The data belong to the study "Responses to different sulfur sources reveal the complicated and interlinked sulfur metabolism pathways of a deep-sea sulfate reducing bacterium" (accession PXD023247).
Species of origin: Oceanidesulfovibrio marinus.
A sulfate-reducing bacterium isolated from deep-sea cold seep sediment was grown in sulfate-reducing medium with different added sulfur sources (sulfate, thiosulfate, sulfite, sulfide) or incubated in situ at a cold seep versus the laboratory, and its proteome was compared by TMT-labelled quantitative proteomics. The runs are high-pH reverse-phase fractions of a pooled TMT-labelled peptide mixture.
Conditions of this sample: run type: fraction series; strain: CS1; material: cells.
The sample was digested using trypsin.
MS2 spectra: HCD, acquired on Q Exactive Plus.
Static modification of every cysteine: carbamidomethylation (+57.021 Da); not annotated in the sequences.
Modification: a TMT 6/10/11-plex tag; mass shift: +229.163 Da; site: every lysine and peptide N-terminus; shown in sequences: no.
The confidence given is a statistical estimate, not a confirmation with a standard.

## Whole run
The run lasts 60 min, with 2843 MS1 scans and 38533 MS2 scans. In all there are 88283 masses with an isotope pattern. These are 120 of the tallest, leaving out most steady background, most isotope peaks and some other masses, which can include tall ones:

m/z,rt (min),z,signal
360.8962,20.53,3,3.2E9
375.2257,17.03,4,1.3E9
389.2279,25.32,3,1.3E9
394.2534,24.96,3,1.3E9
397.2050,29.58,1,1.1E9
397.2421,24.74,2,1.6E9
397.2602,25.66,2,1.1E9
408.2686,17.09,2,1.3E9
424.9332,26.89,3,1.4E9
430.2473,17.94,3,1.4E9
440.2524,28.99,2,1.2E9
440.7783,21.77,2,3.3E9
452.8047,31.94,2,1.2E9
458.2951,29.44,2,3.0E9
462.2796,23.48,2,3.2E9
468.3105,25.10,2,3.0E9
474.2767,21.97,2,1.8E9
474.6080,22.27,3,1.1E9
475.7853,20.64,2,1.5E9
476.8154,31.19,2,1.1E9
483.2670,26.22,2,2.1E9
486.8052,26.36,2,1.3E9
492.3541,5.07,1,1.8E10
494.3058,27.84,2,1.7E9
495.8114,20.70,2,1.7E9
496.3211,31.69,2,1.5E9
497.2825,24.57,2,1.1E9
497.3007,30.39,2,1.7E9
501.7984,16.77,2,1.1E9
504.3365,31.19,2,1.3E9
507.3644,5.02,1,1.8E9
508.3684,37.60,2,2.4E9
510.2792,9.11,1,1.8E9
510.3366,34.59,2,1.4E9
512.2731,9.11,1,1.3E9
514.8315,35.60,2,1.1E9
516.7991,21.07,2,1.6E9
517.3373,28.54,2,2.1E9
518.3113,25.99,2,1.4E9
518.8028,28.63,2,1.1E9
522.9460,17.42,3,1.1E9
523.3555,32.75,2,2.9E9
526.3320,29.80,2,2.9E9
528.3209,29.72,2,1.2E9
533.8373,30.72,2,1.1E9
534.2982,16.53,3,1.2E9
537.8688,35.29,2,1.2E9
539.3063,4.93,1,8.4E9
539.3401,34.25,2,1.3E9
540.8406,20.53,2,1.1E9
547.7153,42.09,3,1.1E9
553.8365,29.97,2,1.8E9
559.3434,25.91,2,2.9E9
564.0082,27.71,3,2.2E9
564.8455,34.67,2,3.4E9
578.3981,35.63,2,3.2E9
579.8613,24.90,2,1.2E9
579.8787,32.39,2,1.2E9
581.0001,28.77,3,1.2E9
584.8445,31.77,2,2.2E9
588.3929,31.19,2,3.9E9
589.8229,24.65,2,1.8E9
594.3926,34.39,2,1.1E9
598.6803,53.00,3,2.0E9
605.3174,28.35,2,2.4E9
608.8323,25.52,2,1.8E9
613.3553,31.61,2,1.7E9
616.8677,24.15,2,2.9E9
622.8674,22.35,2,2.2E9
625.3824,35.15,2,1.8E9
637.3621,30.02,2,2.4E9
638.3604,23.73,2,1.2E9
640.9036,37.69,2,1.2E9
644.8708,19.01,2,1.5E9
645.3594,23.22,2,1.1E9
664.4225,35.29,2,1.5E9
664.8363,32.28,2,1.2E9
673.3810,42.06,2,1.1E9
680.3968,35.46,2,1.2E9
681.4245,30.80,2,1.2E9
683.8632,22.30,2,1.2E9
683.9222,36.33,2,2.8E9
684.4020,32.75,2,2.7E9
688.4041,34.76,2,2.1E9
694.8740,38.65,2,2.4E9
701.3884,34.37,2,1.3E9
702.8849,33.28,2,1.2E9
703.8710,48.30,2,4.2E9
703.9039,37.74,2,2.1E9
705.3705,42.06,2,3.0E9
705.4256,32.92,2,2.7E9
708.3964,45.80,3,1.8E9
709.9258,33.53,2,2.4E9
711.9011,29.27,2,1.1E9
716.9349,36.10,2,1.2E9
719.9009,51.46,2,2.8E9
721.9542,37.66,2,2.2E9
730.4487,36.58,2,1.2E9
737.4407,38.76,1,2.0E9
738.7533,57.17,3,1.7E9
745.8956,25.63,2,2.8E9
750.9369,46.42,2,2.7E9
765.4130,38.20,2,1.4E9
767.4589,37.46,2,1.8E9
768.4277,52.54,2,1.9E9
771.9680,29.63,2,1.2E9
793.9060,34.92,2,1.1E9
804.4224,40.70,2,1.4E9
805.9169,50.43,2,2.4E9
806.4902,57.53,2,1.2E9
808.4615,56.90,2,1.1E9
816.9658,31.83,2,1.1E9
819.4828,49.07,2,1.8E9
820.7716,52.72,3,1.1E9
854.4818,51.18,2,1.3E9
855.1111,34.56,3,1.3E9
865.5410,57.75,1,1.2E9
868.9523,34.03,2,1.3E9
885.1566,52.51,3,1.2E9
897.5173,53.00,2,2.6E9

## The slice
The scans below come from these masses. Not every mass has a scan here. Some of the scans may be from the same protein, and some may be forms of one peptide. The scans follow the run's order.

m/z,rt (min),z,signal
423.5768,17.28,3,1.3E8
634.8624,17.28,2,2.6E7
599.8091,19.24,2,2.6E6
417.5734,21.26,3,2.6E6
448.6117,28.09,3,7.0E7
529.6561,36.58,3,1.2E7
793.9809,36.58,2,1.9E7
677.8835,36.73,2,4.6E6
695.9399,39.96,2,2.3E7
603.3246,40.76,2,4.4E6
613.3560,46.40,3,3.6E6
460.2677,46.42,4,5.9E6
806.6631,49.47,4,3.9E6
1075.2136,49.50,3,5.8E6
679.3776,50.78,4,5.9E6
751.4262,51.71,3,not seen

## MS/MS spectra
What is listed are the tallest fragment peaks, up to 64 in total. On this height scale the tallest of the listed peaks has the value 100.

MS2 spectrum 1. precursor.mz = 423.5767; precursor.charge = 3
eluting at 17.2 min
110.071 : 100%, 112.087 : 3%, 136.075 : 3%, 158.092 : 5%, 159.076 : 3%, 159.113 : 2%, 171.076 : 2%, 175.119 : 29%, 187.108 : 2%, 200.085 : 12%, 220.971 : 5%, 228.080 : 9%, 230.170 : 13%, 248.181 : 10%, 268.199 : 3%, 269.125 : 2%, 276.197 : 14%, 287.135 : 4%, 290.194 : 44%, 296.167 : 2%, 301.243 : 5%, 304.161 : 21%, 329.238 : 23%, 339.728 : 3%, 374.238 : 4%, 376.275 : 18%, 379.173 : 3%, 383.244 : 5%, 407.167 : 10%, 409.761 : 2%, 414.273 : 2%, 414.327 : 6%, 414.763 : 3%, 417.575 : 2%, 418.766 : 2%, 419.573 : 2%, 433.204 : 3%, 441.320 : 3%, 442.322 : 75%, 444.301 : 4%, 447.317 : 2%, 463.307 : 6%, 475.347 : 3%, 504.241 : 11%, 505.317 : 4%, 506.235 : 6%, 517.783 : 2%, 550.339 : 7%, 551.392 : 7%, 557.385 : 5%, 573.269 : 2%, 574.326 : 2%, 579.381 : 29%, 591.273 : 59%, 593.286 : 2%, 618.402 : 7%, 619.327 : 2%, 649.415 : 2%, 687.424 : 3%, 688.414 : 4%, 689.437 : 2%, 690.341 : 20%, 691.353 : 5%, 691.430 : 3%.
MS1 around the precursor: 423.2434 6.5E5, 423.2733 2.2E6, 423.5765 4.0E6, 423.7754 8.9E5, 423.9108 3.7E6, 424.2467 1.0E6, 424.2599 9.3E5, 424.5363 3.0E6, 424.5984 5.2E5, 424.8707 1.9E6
Identified fragments: [(175.119, "y1 +R"), (304.161, "y2 +E"), (433.204, "y3 +E"), (504.241, "y4 +A"), (591.273, "y5 +S"), (690.341, "y6 +V"), (329.238, "b1 +V"), (442.322, "b2 +I"), (579.381, "b3 +H"), (290.194, "b3 2+"), (339.728, "b4 2+ +V"), (383.244, "b5 2+ +S"), (418.766, "b6 2+ +A"), (158.092, "y1-NH3"), (287.135, "y2-NH3"), (374.238, "b5-H2O 2+"), (409.761, "b6-H2O 2+"), (301.243, "a1"), (414.327, "a2"), (417.575, "parent-H2O 3+"), (159.076, "int SA"), (159.113, "int VS-CO"), (187.108, "int VS"), (110.071, "imm H"), (112.087, "imm R-NH3"), (230.170, "intact tag")]
Matches:
  VIHVSAEER (prob. 99%)

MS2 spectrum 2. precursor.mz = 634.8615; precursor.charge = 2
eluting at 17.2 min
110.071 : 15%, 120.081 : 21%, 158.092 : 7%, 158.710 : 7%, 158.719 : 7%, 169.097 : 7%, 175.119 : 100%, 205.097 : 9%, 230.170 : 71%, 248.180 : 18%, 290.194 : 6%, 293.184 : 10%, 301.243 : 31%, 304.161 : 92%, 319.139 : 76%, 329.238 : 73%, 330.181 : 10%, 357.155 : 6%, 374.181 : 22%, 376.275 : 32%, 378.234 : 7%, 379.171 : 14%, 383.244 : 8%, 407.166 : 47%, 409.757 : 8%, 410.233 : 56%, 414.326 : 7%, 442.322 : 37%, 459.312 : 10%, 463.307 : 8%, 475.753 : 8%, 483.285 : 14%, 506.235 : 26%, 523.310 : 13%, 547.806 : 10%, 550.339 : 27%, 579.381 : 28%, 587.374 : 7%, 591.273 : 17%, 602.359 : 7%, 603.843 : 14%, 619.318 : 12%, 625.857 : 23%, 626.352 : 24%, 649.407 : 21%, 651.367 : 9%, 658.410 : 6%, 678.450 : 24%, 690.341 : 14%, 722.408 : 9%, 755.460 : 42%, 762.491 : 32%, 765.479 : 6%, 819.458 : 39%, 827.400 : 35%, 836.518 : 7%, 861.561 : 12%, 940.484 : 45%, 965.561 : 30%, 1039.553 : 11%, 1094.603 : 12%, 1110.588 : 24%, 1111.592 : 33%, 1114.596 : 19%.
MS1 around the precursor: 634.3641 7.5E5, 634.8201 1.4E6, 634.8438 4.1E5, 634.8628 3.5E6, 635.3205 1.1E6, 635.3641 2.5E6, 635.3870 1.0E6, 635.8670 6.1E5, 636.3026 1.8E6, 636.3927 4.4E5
Same neutral mass as scan 1, in a different charge state and at about the same time. Shared peaks include scan 1's b1, b2, b3, b5 2+, y1, y2, y5 and y6.
Identified fragments: [(175.119, "y1 +R"), (304.161, "y2 +E"), (591.273, "y5 +SAE"), (690.341, "y6 +V"), (827.400, "y7 +H"), (940.484, "y8 +I"), (329.238, "b1 +V"), (442.322, "b2 +I"), (579.381, "b3 +H"), (678.450, "b4 +V"), (765.479, "b5 +S"), (383.244, "b5 2+"), (836.518, "b6 +A"), (965.561, "b7 +E"), (483.285, "b7 2+"), (1094.603, "b8 +E"), (547.806, "b8 2+"), (158.092, "y1-NH3"), (409.757, "b6-H2O 2+"), (301.243, "a1"), (414.326, "a2"), (625.857, "parent-H2O 2+"), (626.352, "parent-NH3 2+"), (110.071, "imm H"), (230.170, "intact tag")]
Matches:
  VIHVSAEER (prob. 99%)

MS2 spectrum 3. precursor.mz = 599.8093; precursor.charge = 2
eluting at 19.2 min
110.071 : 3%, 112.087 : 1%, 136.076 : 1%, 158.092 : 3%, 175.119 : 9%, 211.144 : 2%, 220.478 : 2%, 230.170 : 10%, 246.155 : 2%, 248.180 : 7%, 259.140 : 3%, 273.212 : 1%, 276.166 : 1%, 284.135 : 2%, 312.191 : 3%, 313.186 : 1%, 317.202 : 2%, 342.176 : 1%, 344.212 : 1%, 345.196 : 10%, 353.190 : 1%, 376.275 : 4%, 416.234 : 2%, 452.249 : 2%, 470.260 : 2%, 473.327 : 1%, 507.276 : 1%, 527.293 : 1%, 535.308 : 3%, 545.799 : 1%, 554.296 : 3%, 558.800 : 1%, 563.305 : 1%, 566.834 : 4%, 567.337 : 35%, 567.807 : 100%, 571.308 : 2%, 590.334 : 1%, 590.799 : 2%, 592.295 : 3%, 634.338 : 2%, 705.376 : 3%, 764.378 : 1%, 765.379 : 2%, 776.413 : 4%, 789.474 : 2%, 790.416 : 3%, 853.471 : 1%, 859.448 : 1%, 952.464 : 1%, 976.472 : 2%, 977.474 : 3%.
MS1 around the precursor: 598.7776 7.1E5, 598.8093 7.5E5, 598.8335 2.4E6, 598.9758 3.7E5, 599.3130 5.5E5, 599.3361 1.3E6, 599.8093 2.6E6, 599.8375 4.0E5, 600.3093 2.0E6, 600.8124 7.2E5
Identified fragments: [(175.119, "y1 +R"), (276.166, "y2 +T"), (345.196, "b1 +D"), (416.234, "b2 +A"), (563.305, "b3 +F"), (634.338, "b4 +A"), (705.376, "b5 +A"), (776.413, "b6 +A"), (158.092, "y1-NH3"), (259.140, "y2-NH3"), (790.416, "y8-CH4SO"), (859.448, "b7-CH4SO"), (317.202, "a1"), (535.308, "a3"), (567.807, "parent-CH4SO 2+"), (590.799, "parent-H2O 2+"), (112.087, "imm R-NH3"), (230.170, "intact tag")]
Matches:
  DAFAAAM[Oxidation]TR (prob. 99%)

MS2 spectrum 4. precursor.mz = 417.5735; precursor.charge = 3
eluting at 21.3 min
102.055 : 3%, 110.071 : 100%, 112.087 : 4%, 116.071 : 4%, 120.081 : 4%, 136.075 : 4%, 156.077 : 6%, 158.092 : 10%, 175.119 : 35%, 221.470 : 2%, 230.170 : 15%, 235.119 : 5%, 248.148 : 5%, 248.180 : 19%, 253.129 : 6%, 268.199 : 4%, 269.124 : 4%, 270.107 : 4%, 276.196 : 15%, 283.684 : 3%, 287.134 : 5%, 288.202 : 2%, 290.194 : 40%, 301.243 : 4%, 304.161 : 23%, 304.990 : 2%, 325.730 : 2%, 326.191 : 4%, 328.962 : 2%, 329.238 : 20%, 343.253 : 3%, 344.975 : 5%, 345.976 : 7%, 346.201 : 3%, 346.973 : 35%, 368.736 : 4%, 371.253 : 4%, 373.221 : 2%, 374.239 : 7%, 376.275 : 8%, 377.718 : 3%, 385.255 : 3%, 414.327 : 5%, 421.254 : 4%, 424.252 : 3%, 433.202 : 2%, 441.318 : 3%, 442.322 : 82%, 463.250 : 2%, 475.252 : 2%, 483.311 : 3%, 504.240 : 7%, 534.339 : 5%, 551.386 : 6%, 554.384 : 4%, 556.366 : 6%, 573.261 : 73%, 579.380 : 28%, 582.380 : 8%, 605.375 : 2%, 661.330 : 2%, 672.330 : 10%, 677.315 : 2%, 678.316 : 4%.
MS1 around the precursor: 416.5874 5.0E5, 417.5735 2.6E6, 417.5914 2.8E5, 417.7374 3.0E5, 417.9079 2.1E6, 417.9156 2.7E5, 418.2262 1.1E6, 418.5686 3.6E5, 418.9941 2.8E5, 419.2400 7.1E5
Against scan 1, this peptide measures about 18.01 Da lighter. Shared peaks include that scan's b1, b2, b3, b3 2+, y1, y2, y3 and y4. Shifted by that mass, divided by the ion's charge: scan 1's b5 2+ to 374.239, y5 to 573.261, y6 to 672.330.
Identified fragments: [(175.119, "y1 +R"), (304.161, "y2 +E"), (433.202, "y3 +E"), (504.240, "y4 +A"), (573.261, "y5 +S[Dehydrated]"), (287.134, "y5 2+"), (672.330, "y6 +V"), (329.238, "b1 +V"), (442.322, "b2 +I"), (579.380, "b3 +H"), (290.194, "b3 2+"), (374.239, "b5 2+ +VS[Dehydrated]"), (158.092, "y1-NH3"), (301.243, "a1"), (414.327, "a2"), (551.386, "a3"), (270.107, "int S[Dehydrated]AE"), (102.055, "imm E"), (110.071, "imm H"), (112.087, "imm R-NH3"), (230.170, "intact tag")]
Matches:
  VIHVS[Dehydrated]AEER (prob. 90%)

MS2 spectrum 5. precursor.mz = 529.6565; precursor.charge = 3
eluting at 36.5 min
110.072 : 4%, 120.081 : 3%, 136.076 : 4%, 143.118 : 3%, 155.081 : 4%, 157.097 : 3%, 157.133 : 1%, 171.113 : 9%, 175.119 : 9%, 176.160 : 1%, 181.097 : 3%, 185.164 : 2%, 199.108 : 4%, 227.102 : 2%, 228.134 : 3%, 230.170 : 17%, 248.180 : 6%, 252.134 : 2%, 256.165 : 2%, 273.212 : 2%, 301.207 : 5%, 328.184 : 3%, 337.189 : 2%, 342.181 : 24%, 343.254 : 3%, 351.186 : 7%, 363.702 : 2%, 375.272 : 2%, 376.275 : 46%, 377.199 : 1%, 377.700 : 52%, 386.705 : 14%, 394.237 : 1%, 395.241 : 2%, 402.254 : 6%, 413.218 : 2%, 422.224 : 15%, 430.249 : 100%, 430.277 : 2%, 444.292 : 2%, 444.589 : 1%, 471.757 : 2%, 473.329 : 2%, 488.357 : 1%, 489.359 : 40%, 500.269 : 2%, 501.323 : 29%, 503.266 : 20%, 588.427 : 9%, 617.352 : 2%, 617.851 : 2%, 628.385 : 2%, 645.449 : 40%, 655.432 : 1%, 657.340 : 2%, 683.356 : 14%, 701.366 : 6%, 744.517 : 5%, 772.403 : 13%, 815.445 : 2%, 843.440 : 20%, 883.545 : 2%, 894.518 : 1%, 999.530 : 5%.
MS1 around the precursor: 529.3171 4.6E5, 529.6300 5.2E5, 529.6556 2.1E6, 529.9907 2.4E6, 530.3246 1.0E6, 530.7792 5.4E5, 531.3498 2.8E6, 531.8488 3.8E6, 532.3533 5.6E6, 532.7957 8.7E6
Identified fragments: [(376.275, "y1 +K"), (489.359, "y2 +L"), (588.427, "y3 +V"), (645.449, "y4 +G"), (744.517, "y5 +V"), (503.266, "b3 +SAD"), (701.366, "b5 +PT"), (772.403, "b6 +A"), (843.440, "b7 +A"), (999.530, "b9 +VG"), (683.356, "b5-H2O"), (815.445, "a7"), (228.134, "int AVG"), (256.165, "int VGV"), (230.170, "intact tag")]
Matches:
  SADPTAAVGVLK (prob. 99%)

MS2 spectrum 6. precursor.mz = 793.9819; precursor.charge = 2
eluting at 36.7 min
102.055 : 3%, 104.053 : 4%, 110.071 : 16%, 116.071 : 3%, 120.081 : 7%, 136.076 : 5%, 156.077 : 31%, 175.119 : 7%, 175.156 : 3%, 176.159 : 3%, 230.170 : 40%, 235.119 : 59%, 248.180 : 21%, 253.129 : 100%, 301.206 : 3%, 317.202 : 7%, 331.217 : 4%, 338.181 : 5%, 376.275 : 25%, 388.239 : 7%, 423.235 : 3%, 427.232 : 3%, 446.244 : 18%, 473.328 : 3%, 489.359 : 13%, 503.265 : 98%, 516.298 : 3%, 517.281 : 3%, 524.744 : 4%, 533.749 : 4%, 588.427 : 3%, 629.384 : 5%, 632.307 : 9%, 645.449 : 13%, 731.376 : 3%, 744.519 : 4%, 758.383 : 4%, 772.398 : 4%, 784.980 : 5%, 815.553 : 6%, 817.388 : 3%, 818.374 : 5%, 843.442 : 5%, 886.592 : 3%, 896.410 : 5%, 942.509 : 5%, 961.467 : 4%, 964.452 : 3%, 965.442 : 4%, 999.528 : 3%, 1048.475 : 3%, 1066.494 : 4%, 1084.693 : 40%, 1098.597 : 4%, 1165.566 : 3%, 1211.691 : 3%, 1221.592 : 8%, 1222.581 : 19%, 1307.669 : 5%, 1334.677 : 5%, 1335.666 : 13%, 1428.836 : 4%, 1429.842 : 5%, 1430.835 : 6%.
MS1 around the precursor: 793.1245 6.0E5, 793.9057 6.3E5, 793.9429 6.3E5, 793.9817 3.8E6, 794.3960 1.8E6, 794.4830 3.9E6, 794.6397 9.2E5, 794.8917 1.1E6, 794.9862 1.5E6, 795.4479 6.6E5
Same neutral mass as scan 5, at another charge and at about the same time. Recurring here: that scan's b6, b7, b9, y1, y2, y3, y4 and y5.
Identified fragments: [(376.275, "y1 +K"), (489.359, "y2 +L"), (588.427, "y3 +V"), (645.449, "y4 +G"), (744.519, "y5 +V"), (815.553, "y6 +A"), (886.592, "y7 +A"), (1084.693, "y9 +PT"), (317.202, "b1 +S"), (388.239, "b2 +A"), (503.265, "b3 +D"), (772.398, "b6 +PTA"), (843.442, "b7 +A"), (942.509, "b8 +V"), (999.528, "b9 +G"), (1098.597, "b10 +V"), (1211.691, "b11 +L"), (784.980, "parent-H2O 2+"), (230.170, "intact tag")]
Matches:
  SADPTAAVGVLK (prob. 99%)

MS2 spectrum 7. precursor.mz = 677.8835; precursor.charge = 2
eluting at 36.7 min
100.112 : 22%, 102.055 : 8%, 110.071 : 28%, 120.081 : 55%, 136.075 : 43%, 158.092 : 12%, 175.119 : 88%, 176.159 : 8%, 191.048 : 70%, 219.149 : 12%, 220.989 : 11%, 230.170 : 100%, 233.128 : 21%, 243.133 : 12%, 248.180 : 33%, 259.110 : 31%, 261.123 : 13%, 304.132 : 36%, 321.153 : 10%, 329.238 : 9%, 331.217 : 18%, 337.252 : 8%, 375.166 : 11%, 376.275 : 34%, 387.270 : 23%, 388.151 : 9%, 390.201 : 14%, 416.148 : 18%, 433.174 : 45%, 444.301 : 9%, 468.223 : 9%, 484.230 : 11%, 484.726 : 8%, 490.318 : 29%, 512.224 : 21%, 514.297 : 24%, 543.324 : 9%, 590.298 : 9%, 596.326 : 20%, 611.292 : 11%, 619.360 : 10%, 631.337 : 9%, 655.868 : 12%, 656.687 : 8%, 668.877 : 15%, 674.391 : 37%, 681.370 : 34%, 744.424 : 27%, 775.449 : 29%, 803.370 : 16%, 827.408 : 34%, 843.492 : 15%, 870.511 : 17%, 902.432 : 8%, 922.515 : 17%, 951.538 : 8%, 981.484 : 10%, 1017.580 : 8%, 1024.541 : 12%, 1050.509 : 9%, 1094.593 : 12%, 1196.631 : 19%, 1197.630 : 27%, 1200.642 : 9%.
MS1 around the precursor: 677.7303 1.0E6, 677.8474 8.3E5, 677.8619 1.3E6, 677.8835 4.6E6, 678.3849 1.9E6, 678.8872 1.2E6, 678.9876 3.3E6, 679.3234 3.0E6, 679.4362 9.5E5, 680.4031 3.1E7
Identified fragments: [(175.119, "y1 +R"), (681.370, "y5"), (1024.541, "y8 +LTE"), (331.217, "b1 +T"), (444.301, "b2 +L"), (674.391, "b4 +TE"), (870.511, "b6 +PV"), (1017.580, "b7 +F"), (158.092, "y1-NH3"), (321.153, "y2-NH3"), (468.223, "y3-NH3"), (668.877, "parent-H2O 2+"), (102.055, "imm E"), (120.081, "imm F"), (136.075, "imm Y"), (230.170, "intact tag")]
Matches:
  TLTEPVFYR (prob. 99%)

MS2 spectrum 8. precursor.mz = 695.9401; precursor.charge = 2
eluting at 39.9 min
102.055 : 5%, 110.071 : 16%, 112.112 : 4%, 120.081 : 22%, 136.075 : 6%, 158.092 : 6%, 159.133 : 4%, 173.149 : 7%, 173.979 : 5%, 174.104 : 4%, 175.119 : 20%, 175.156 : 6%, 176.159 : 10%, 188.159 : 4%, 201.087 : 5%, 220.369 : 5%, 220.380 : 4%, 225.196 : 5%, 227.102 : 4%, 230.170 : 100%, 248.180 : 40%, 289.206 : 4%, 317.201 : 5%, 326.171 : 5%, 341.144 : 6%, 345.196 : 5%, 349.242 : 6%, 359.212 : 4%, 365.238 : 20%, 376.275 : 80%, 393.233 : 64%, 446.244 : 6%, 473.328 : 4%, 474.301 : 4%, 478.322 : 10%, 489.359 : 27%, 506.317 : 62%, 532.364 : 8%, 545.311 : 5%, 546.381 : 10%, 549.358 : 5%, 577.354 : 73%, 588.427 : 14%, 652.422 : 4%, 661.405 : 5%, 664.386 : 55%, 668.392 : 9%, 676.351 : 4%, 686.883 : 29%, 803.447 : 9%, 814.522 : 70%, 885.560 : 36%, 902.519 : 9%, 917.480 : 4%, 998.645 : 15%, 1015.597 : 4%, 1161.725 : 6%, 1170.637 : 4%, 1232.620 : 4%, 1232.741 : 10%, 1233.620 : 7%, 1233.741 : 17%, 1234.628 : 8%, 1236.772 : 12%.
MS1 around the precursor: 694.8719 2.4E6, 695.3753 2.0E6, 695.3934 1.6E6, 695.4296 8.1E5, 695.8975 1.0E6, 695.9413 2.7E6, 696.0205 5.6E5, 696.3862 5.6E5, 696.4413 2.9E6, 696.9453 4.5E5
Identified fragments: [(376.275, "y1 +K"), (489.359, "y2 +I"), (588.427, "y3 +V"), (814.522, "y5 +PE"), (885.560, "y6 +A"), (998.645, "y7 +I"), (393.233, "b1 +Y"), (506.317, "b2 +I"), (577.354, "b3 +A"), (803.447, "b5 +PE"), (902.519, "b6 +V"), (1015.597, "b7 +I"), (365.238, "a1"), (478.322, "a2"), (549.358, "a3"), (227.102, "int PE"), (326.171, "int PEV"), (102.055, "imm E"), (136.075, "imm Y"), (230.170, "intact tag")]
Matches:
  YIAPEVIK (prob. 98%)

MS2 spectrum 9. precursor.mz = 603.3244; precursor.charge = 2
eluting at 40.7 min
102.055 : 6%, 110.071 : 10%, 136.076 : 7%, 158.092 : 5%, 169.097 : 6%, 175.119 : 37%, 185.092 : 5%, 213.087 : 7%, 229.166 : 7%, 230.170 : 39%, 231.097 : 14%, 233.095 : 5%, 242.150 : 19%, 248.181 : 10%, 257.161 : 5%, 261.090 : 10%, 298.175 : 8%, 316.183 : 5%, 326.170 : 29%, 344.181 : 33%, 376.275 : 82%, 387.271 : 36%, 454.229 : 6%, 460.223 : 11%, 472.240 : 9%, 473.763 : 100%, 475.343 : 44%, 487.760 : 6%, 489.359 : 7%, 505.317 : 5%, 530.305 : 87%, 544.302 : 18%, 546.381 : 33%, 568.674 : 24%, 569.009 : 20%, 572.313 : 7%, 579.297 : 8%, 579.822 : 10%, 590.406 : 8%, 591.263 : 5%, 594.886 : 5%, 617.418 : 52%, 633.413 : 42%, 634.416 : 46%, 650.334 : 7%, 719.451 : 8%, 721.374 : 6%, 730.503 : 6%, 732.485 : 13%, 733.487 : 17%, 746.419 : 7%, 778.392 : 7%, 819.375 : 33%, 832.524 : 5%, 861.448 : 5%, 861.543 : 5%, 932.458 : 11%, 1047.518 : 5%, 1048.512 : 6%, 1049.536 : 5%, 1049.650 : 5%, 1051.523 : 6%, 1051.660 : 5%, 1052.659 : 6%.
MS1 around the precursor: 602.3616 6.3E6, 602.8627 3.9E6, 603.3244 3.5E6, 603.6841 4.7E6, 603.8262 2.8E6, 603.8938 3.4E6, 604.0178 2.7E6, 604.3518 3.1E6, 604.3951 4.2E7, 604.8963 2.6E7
Identified fragments: [(175.119, "y1 +R"), (387.271, "y3 +LV"), (746.419, "y6 +MLD"), (861.448, "y7 +D"), (460.223, "b2 +DD"), (591.263, "b3 +M"), (819.375, "b5 +LD"), (932.458, "b6 +L"), (158.092, "y1-NH3"), (257.161, "y2-NH3"), (230.170, "intact tag")]
Matches:
  DDMLDLVR (prob. 75%)
  none of these (prob. 25%)

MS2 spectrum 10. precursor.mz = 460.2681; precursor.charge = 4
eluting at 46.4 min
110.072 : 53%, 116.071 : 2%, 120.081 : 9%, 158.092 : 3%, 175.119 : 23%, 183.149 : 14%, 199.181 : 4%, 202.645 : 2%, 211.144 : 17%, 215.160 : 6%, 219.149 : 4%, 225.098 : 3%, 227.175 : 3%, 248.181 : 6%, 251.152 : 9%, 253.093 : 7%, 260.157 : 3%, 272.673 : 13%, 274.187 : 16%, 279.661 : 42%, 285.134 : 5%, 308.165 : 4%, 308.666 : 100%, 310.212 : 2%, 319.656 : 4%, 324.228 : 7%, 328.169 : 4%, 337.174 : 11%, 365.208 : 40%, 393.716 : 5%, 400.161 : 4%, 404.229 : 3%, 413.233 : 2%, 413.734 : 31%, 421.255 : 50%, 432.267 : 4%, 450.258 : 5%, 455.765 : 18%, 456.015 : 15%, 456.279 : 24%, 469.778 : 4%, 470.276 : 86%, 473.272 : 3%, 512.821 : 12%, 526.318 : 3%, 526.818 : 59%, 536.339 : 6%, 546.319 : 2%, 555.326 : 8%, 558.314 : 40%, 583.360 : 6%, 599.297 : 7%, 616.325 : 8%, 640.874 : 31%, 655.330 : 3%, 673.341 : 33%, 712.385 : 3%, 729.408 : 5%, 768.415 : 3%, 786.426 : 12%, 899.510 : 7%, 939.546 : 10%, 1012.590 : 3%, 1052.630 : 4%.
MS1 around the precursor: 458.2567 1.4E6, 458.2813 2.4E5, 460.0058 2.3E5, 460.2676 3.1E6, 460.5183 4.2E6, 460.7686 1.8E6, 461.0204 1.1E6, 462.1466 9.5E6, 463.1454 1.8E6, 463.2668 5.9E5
Identified fragments: [(175.119, "y1 +R"), (274.187, "y2 +V"), (421.255, "y3 +F"), (558.314, "y4 +H"), (279.661, "y4 2+"), (673.341, "y5 +D"), (337.174, "y5 2+"), (786.426, "y6 +I"), (393.716, "y6 2+"), (899.510, "y7 +L"), (450.258, "y7 2+"), (1012.590, "y8 +L"), (555.326, "y9 2+ +P"), (251.152, "b2 2+ +RD"), (616.325, "b3 +D"), (308.666, "b3 2+"), (729.408, "b4 +I"), (365.208, "b4 2+"), (413.734, "b5 2+ +P"), (939.546, "b6 +L"), (470.276, "b6 2+"), (1052.630, "b7 +L"), (526.818, "b7 2+"), (583.360, "b8 2+ +I"), (640.874, "b9 2+ +D"), (473.272, "b10 3+ +H"), (158.092, "y1-NH3"), (404.229, "y3-NH3"), (655.330, "y5-H2O"), (328.169, "y5-H2O 2+"), (768.415, "y6-H2O"), (546.319, "y9-H2O 2+"), (599.297, "b3-NH3"), (712.385, "b4-NH3"), (455.765, "parent-H2O 4+"), (456.015, "parent-NH3 4+"), (183.149, "int IP-CO"), (199.181, "int LL-CO"), (211.144, "int IP"), (225.098, "int DH-CO"), (227.175, "int LL"), (253.093, "int DH"), (285.134, "int HF"), (324.228, "int IPL"), (400.161, "int DHF"), (110.072, "imm H"), (120.081, "imm F")]
Matches:
  RDDIPLLIDHFVR (prob. 99%)

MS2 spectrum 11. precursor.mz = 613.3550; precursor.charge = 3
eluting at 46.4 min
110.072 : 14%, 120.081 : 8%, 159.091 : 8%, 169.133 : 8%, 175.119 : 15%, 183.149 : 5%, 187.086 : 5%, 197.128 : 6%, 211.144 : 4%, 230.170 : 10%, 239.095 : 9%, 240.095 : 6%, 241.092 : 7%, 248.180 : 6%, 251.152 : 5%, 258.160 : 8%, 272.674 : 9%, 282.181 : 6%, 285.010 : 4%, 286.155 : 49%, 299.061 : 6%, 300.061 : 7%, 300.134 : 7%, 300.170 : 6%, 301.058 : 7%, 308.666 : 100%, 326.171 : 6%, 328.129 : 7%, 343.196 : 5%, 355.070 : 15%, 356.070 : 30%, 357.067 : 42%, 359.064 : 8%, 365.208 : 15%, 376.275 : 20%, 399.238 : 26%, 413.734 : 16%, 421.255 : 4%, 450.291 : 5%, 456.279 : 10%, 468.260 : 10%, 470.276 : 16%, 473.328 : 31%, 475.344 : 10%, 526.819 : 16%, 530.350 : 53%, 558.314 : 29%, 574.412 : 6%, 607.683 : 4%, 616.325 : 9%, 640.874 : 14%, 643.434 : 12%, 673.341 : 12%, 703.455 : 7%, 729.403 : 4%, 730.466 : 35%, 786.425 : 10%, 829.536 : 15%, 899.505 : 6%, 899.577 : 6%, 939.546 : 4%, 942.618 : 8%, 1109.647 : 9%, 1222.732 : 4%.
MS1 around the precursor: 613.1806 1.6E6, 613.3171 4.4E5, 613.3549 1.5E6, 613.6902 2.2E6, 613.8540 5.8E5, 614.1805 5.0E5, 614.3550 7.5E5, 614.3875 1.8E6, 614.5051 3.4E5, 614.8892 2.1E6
Same neutral mass as scan 10, in a different charge state and at about the same time. Recurring here: scan 10's b7 2+, b9 2+, y1, y3, y4, y5, y6 and y7.
Identified fragments: [(175.119, "y1 +R"), (421.255, "y3 +FV"), (558.314, "y4 +H"), (673.341, "y5 +D"), (786.425, "y6 +I"), (899.505, "y7 +L"), (1109.647, "y9 +PL"), (1222.732, "y10 +I"), (251.152, "b2 2+ +RD"), (616.325, "b3 +D"), (308.666, "b3 2+"), (729.403, "b4 +I"), (365.208, "b4 2+"), (413.734, "b5 2+ +P"), (939.546, "b6 +L"), (470.276, "b6 2+"), (526.819, "b7 2+ +L"), (640.874, "b9 2+ +ID"), (607.683, "parent-NH3 3+"), (326.171, "int DIP"), (110.072, "imm H"), (120.081, "imm F"), (230.170, "intact tag")]
Matches:
  RDDIPLLIDHFVR (prob. 99%)

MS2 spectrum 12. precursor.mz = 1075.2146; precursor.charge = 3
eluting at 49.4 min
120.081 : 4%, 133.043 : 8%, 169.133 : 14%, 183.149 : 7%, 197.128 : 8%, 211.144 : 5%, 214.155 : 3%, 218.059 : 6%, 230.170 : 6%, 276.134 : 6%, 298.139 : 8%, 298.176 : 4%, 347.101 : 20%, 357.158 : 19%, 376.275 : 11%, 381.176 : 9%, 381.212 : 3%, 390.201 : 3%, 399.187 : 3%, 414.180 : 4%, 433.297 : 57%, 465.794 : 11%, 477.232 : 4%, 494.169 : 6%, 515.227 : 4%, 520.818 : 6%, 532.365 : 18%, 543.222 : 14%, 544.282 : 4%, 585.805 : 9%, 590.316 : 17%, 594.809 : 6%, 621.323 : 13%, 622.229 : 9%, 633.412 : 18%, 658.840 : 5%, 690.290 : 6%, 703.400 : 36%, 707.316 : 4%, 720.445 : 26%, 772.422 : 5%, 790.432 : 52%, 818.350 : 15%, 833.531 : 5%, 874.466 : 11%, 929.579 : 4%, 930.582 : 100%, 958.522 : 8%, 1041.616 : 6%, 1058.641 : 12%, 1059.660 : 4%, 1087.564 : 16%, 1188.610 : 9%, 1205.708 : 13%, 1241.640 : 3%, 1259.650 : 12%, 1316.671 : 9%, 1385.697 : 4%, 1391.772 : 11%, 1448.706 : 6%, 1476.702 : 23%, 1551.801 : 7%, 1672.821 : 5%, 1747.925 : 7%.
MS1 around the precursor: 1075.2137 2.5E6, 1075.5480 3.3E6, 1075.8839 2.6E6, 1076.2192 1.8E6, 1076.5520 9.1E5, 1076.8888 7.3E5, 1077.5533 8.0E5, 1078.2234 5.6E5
Identified fragments: [(376.275, "y1 +K"), (433.297, "y2 +G"), (532.365, "y3 +V"), (633.412, "y4 +T"), (720.445, "y5 +S"), (833.531, "y6 +L"), (930.582, "y7 +P"), (465.794, "y7 2+"), (1058.641, "y8 +Q"), (1205.708, "y9 +F"), (1391.772, "y11 +GE"), (1551.801, "y12 +C"), (1747.925, "y14 +PV"), (874.466, "y14 2+"), (390.201, "b1 +C"), (477.232, "b2 +S"), (590.316, "b3 +I"), (703.400, "b4 +L"), (790.432, "b5 +S"), (958.522, "b7 +PA"), (1087.564, "b8 +E"), (1188.610, "b9 +T"), (1259.650, "b10 +A"), (1316.671, "b11 +G"), (1476.702, "b12 +C"), (1672.821, "b14 +PV"), (1041.616, "y8-NH3"), (520.818, "y8-H2O 2+"), (772.422, "b5-H2O"), (1241.640, "b10-H2O"), (1448.706, "a12"), (169.133, "int PV-CO"), (183.149, "int PL-CO"), (197.128, "int PV"), (211.144, "int PL"), (218.059, "int GC"), (276.134, "int FQ"), (298.139, "int PAE"), (298.176, "int LSP"), (347.101, "int CGE"), (357.158, "int CPV"), (399.187, "int PAET"), (414.180, "int GCPV"), (494.169, "int CGEF"), (543.222, "int PVCGE"), (690.290, "int PVCGEF"), (120.081, "imm F"), (133.043, "imm C(cam)"), (230.170, "intact tag")]
Matches:
  CSILSPAETAGCPVCGEFQPLSTVGK (prob. 99%)

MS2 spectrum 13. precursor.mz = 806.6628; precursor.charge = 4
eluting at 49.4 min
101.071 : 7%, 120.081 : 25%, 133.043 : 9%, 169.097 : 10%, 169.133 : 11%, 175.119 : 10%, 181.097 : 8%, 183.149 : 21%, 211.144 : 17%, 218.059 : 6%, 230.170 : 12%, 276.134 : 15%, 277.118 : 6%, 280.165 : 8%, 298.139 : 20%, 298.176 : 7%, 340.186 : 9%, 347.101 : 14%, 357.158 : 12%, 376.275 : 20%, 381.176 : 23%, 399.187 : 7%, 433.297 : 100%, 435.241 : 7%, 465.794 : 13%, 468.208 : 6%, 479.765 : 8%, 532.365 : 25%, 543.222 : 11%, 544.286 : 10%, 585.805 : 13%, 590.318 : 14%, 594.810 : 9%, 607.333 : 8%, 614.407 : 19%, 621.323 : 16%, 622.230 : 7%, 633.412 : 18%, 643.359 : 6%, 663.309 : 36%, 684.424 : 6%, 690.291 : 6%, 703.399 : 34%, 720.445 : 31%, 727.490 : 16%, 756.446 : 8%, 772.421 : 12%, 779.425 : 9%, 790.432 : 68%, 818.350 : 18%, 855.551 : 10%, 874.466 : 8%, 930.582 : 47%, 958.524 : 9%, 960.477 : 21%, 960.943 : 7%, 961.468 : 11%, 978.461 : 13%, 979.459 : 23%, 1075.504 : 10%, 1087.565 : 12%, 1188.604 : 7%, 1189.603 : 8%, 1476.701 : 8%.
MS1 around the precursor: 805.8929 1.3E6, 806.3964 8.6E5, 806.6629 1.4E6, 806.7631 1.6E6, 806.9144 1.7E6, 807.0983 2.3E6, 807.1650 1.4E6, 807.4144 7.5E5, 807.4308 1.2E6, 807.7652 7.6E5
Same neutral mass as scan 12, at another charge and at about the same time. Recurring here: that scan's y1, y2, y3, y4, y5, y7, y7 2+ and y14 2+.
Identified fragments: [(376.275, "y1 +K"), (433.297, "y2 +G"), (532.365, "y3 +V"), (633.412, "y4 +T"), (720.445, "y5 +S"), (930.582, "y7 +PL"), (465.794, "y7 2+"), (874.466, "y14 2+"), (590.318, "b3 +CSI"), (703.399, "b4 +L"), (790.432, "b5 +S"), (958.524, "b7 +PA"), (1087.565, "b8 +E"), (1188.604, "b9 +T"), (1476.701, "b12 +AGC"), (772.421, "b5-H2O"), (169.097, "int PA"), (183.149, "int PL-CO"), (211.144, "int PL"), (218.059, "int GC"), (276.134, "int FQ"), (277.118, "int EF"), (280.165, "int LSP-H2O"), (298.139, "int PAE"), (298.176, "int LSP"), (347.101, "int CGE"), (357.158, "int CPV"), (399.187, "int PAET"), (543.222, "int PVCGE"), (690.291, "int PVCGEF"), (101.071, "imm Q"), (120.081, "imm F"), (133.043, "imm C(cam)"), (230.170, "intact tag"), (1189.603, "b9 13C")]
Matches:
  CSILSPAETAGCPVCGEFQPLSTVGK (prob. 99%)

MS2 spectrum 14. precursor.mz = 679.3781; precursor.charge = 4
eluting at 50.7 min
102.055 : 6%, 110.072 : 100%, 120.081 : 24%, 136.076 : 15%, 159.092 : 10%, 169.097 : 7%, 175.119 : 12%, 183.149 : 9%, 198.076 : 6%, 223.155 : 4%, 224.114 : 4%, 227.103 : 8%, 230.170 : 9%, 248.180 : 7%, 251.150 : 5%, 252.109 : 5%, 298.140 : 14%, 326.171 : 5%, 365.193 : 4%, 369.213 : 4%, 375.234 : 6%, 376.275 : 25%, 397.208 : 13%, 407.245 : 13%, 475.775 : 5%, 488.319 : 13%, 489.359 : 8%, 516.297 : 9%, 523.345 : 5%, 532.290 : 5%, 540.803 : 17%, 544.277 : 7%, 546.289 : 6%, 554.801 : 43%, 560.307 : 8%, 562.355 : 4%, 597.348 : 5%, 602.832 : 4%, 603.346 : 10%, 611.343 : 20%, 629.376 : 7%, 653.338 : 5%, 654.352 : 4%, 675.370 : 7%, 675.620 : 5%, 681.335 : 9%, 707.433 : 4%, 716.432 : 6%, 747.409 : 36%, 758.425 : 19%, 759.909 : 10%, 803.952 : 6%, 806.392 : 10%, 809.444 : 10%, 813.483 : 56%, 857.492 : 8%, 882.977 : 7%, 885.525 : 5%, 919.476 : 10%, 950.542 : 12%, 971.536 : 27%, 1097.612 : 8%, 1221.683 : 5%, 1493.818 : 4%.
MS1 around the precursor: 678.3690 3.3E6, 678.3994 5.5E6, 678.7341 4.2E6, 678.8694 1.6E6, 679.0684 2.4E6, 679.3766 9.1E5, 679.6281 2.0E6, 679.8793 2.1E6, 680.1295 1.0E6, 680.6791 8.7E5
Identified fragments: [(175.119, "y1 +R"), (375.234, "y3 +LS"), (488.319, "y4 +I"), (603.346, "y5 +D"), (716.432, "y6 +L"), (813.483, "y7 +P"), (407.245, "y7 2+"), (950.542, "y8 +H"), (475.775, "y8 2+"), (1097.612, "y9 +F"), (1493.818, "y13"), (747.409, "y13 2+"), (803.952, "y14 2+ +L"), (516.297, "b3 +GQT"), (629.376, "b4 +L"), (758.425, "b5 +E"), (857.492, "b6 +V"), (971.536, "b7 +N"), (554.801, "b8 2+ +H"), (1221.683, "b9 +L"), (611.343, "b9 2+"), (759.909, "b12 2+ +PAE"), (809.444, "b13 2+ +V"), (882.977, "b14 2+ +F"), (654.352, "y11-H2O 2+"), (546.289, "b8-NH3 2+"), (602.832, "b9-NH3 2+"), (169.097, "int PA"), (223.155, "int HL-CO"), (224.114, "int NH-CO"), (251.150, "int HL"), (252.109, "int NH"), (298.140, "int PAE"), (326.171, "int PLD"), (365.193, "int NHL"), (397.208, "int PAEV"), (544.277, "int PAEVF"), (681.335, "int PAEVFH"), (102.055, "imm E"), (110.072, "imm H"), (120.081, "imm F"), (230.170, "intact tag")]
Matches:
  GQTLEVNHLPAEVFHPLDILSR (prob. 99%)

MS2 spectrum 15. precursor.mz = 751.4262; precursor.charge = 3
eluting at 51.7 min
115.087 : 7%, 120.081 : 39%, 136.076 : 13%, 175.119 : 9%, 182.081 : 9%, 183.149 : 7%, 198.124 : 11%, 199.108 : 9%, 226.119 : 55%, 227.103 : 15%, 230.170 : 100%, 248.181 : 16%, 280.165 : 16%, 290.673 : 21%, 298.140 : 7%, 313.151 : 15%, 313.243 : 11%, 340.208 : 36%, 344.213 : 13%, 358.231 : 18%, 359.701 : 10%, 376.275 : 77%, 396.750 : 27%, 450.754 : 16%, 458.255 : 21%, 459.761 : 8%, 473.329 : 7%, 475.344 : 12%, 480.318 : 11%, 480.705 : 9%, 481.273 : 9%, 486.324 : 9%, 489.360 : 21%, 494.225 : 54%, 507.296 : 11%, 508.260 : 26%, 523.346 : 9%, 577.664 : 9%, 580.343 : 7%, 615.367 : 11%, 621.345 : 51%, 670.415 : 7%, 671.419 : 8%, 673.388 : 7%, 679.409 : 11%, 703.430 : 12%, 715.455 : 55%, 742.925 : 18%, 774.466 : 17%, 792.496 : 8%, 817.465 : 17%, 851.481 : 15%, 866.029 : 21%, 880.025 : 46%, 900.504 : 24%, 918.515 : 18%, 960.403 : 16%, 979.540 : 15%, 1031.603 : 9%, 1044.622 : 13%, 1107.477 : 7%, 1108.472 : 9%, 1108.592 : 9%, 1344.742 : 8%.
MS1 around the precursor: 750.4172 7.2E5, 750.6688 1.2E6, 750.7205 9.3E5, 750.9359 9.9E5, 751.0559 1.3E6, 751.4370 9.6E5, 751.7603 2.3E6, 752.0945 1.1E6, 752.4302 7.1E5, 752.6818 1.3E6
Identified fragments: [(182.081, "y1 +Y"), (494.225, "y4 +PQS"), (851.481, "y5 +K"), (979.540, "y6 +Q"), (1108.592, "y7 +E"), (508.260, "b2 +YD"), (621.345, "b3 +I"), (817.465, "b5 +PV"), (918.515, "b6 +T"), (1031.603, "b7 +I"), (880.025, "b11 2+"), (481.273, "y6-H2O 2+"), (900.504, "b6-H2O"), (313.151, "int PQS"), (615.367, "int EQK"), (136.076, "imm Y"), (230.170, "intact tag")]
Matches:
  YDIPVTILEQKPQSY (prob. 99%)

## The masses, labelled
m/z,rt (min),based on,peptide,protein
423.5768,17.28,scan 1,VIHVSAEER,Small ribosomal subunit protein bS1 (A0A6P1ZKT8)
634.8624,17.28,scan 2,VIHVSAEER,Small ribosomal subunit protein bS1 (A0A6P1ZKT8)
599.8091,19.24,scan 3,DAFAAAM[Oxidation]TR,trmFO
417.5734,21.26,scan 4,VIHVS[Dehydrated]AEER,Small ribosomal subunit protein bS1 (A0A6P1ZKT8)
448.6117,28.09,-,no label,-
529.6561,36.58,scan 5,SADPTAAVGVLK,trmFO
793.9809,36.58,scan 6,SADPTAAVGVLK,trmFO
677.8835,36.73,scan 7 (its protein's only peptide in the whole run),TLTEPVFYR,YggT family protein (A0A6P1ZFV1) (rests on one peptide)
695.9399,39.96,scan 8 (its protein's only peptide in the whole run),YIAPEVIK,non-specific serine/threonine protein kinase (A0A6P1ZIJ7) (rests on one peptide)
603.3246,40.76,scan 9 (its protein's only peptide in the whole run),DDMLDLVR (uncertain),"5'-deoxynucleotidase (A0A6P1ZFV6), if the peptide is right (rests on one peptide)"
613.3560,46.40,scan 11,RDDIPLLIDHFVR,Sigma-54-dependent Fis family transcriptional regulator (A0ABX6NLL5)
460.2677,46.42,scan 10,RDDIPLLIDHFVR,Sigma-54-dependent Fis family transcriptional regulator (A0ABX6NLL5)
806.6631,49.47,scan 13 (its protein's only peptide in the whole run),CSILSPAETAGCPVCGEFQPLSTVGK,Ferrous iron transport protein A (A0ABX6NLQ5) (rests on one peptide)
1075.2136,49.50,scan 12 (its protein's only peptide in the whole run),CSILSPAETAGCPVCGEFQPLSTVGK,Ferrous iron transport protein A (A0ABX6NLQ5) (rests on one peptide)
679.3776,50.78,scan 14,GQTLEVNHLPAEVFHPLDILSR,Sigma-54-dependent Fis family transcriptional regulator (A0ABX6NLL5)
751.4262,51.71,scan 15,YDIPVTILEQKPQSY,trmFO

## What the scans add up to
- Scans 3, 5, 6 and 15: 3 peptides of Methylenetetrahydrofolate--tRNA-(uracil-5-)-methyltransferase TrmFO (trmFO, A0ABX6NER1). These scans cover residues 26-40, 60-71 and 101-109 of its 458 residues.
- Scans 10, 11 and 14: 2 peptides of Sigma-54-dependent Fis family transcriptional regulator (E8L03_17315, A0ABX6NLL5). These scans cover residues 442-454 and 500-521 of its 570 residues.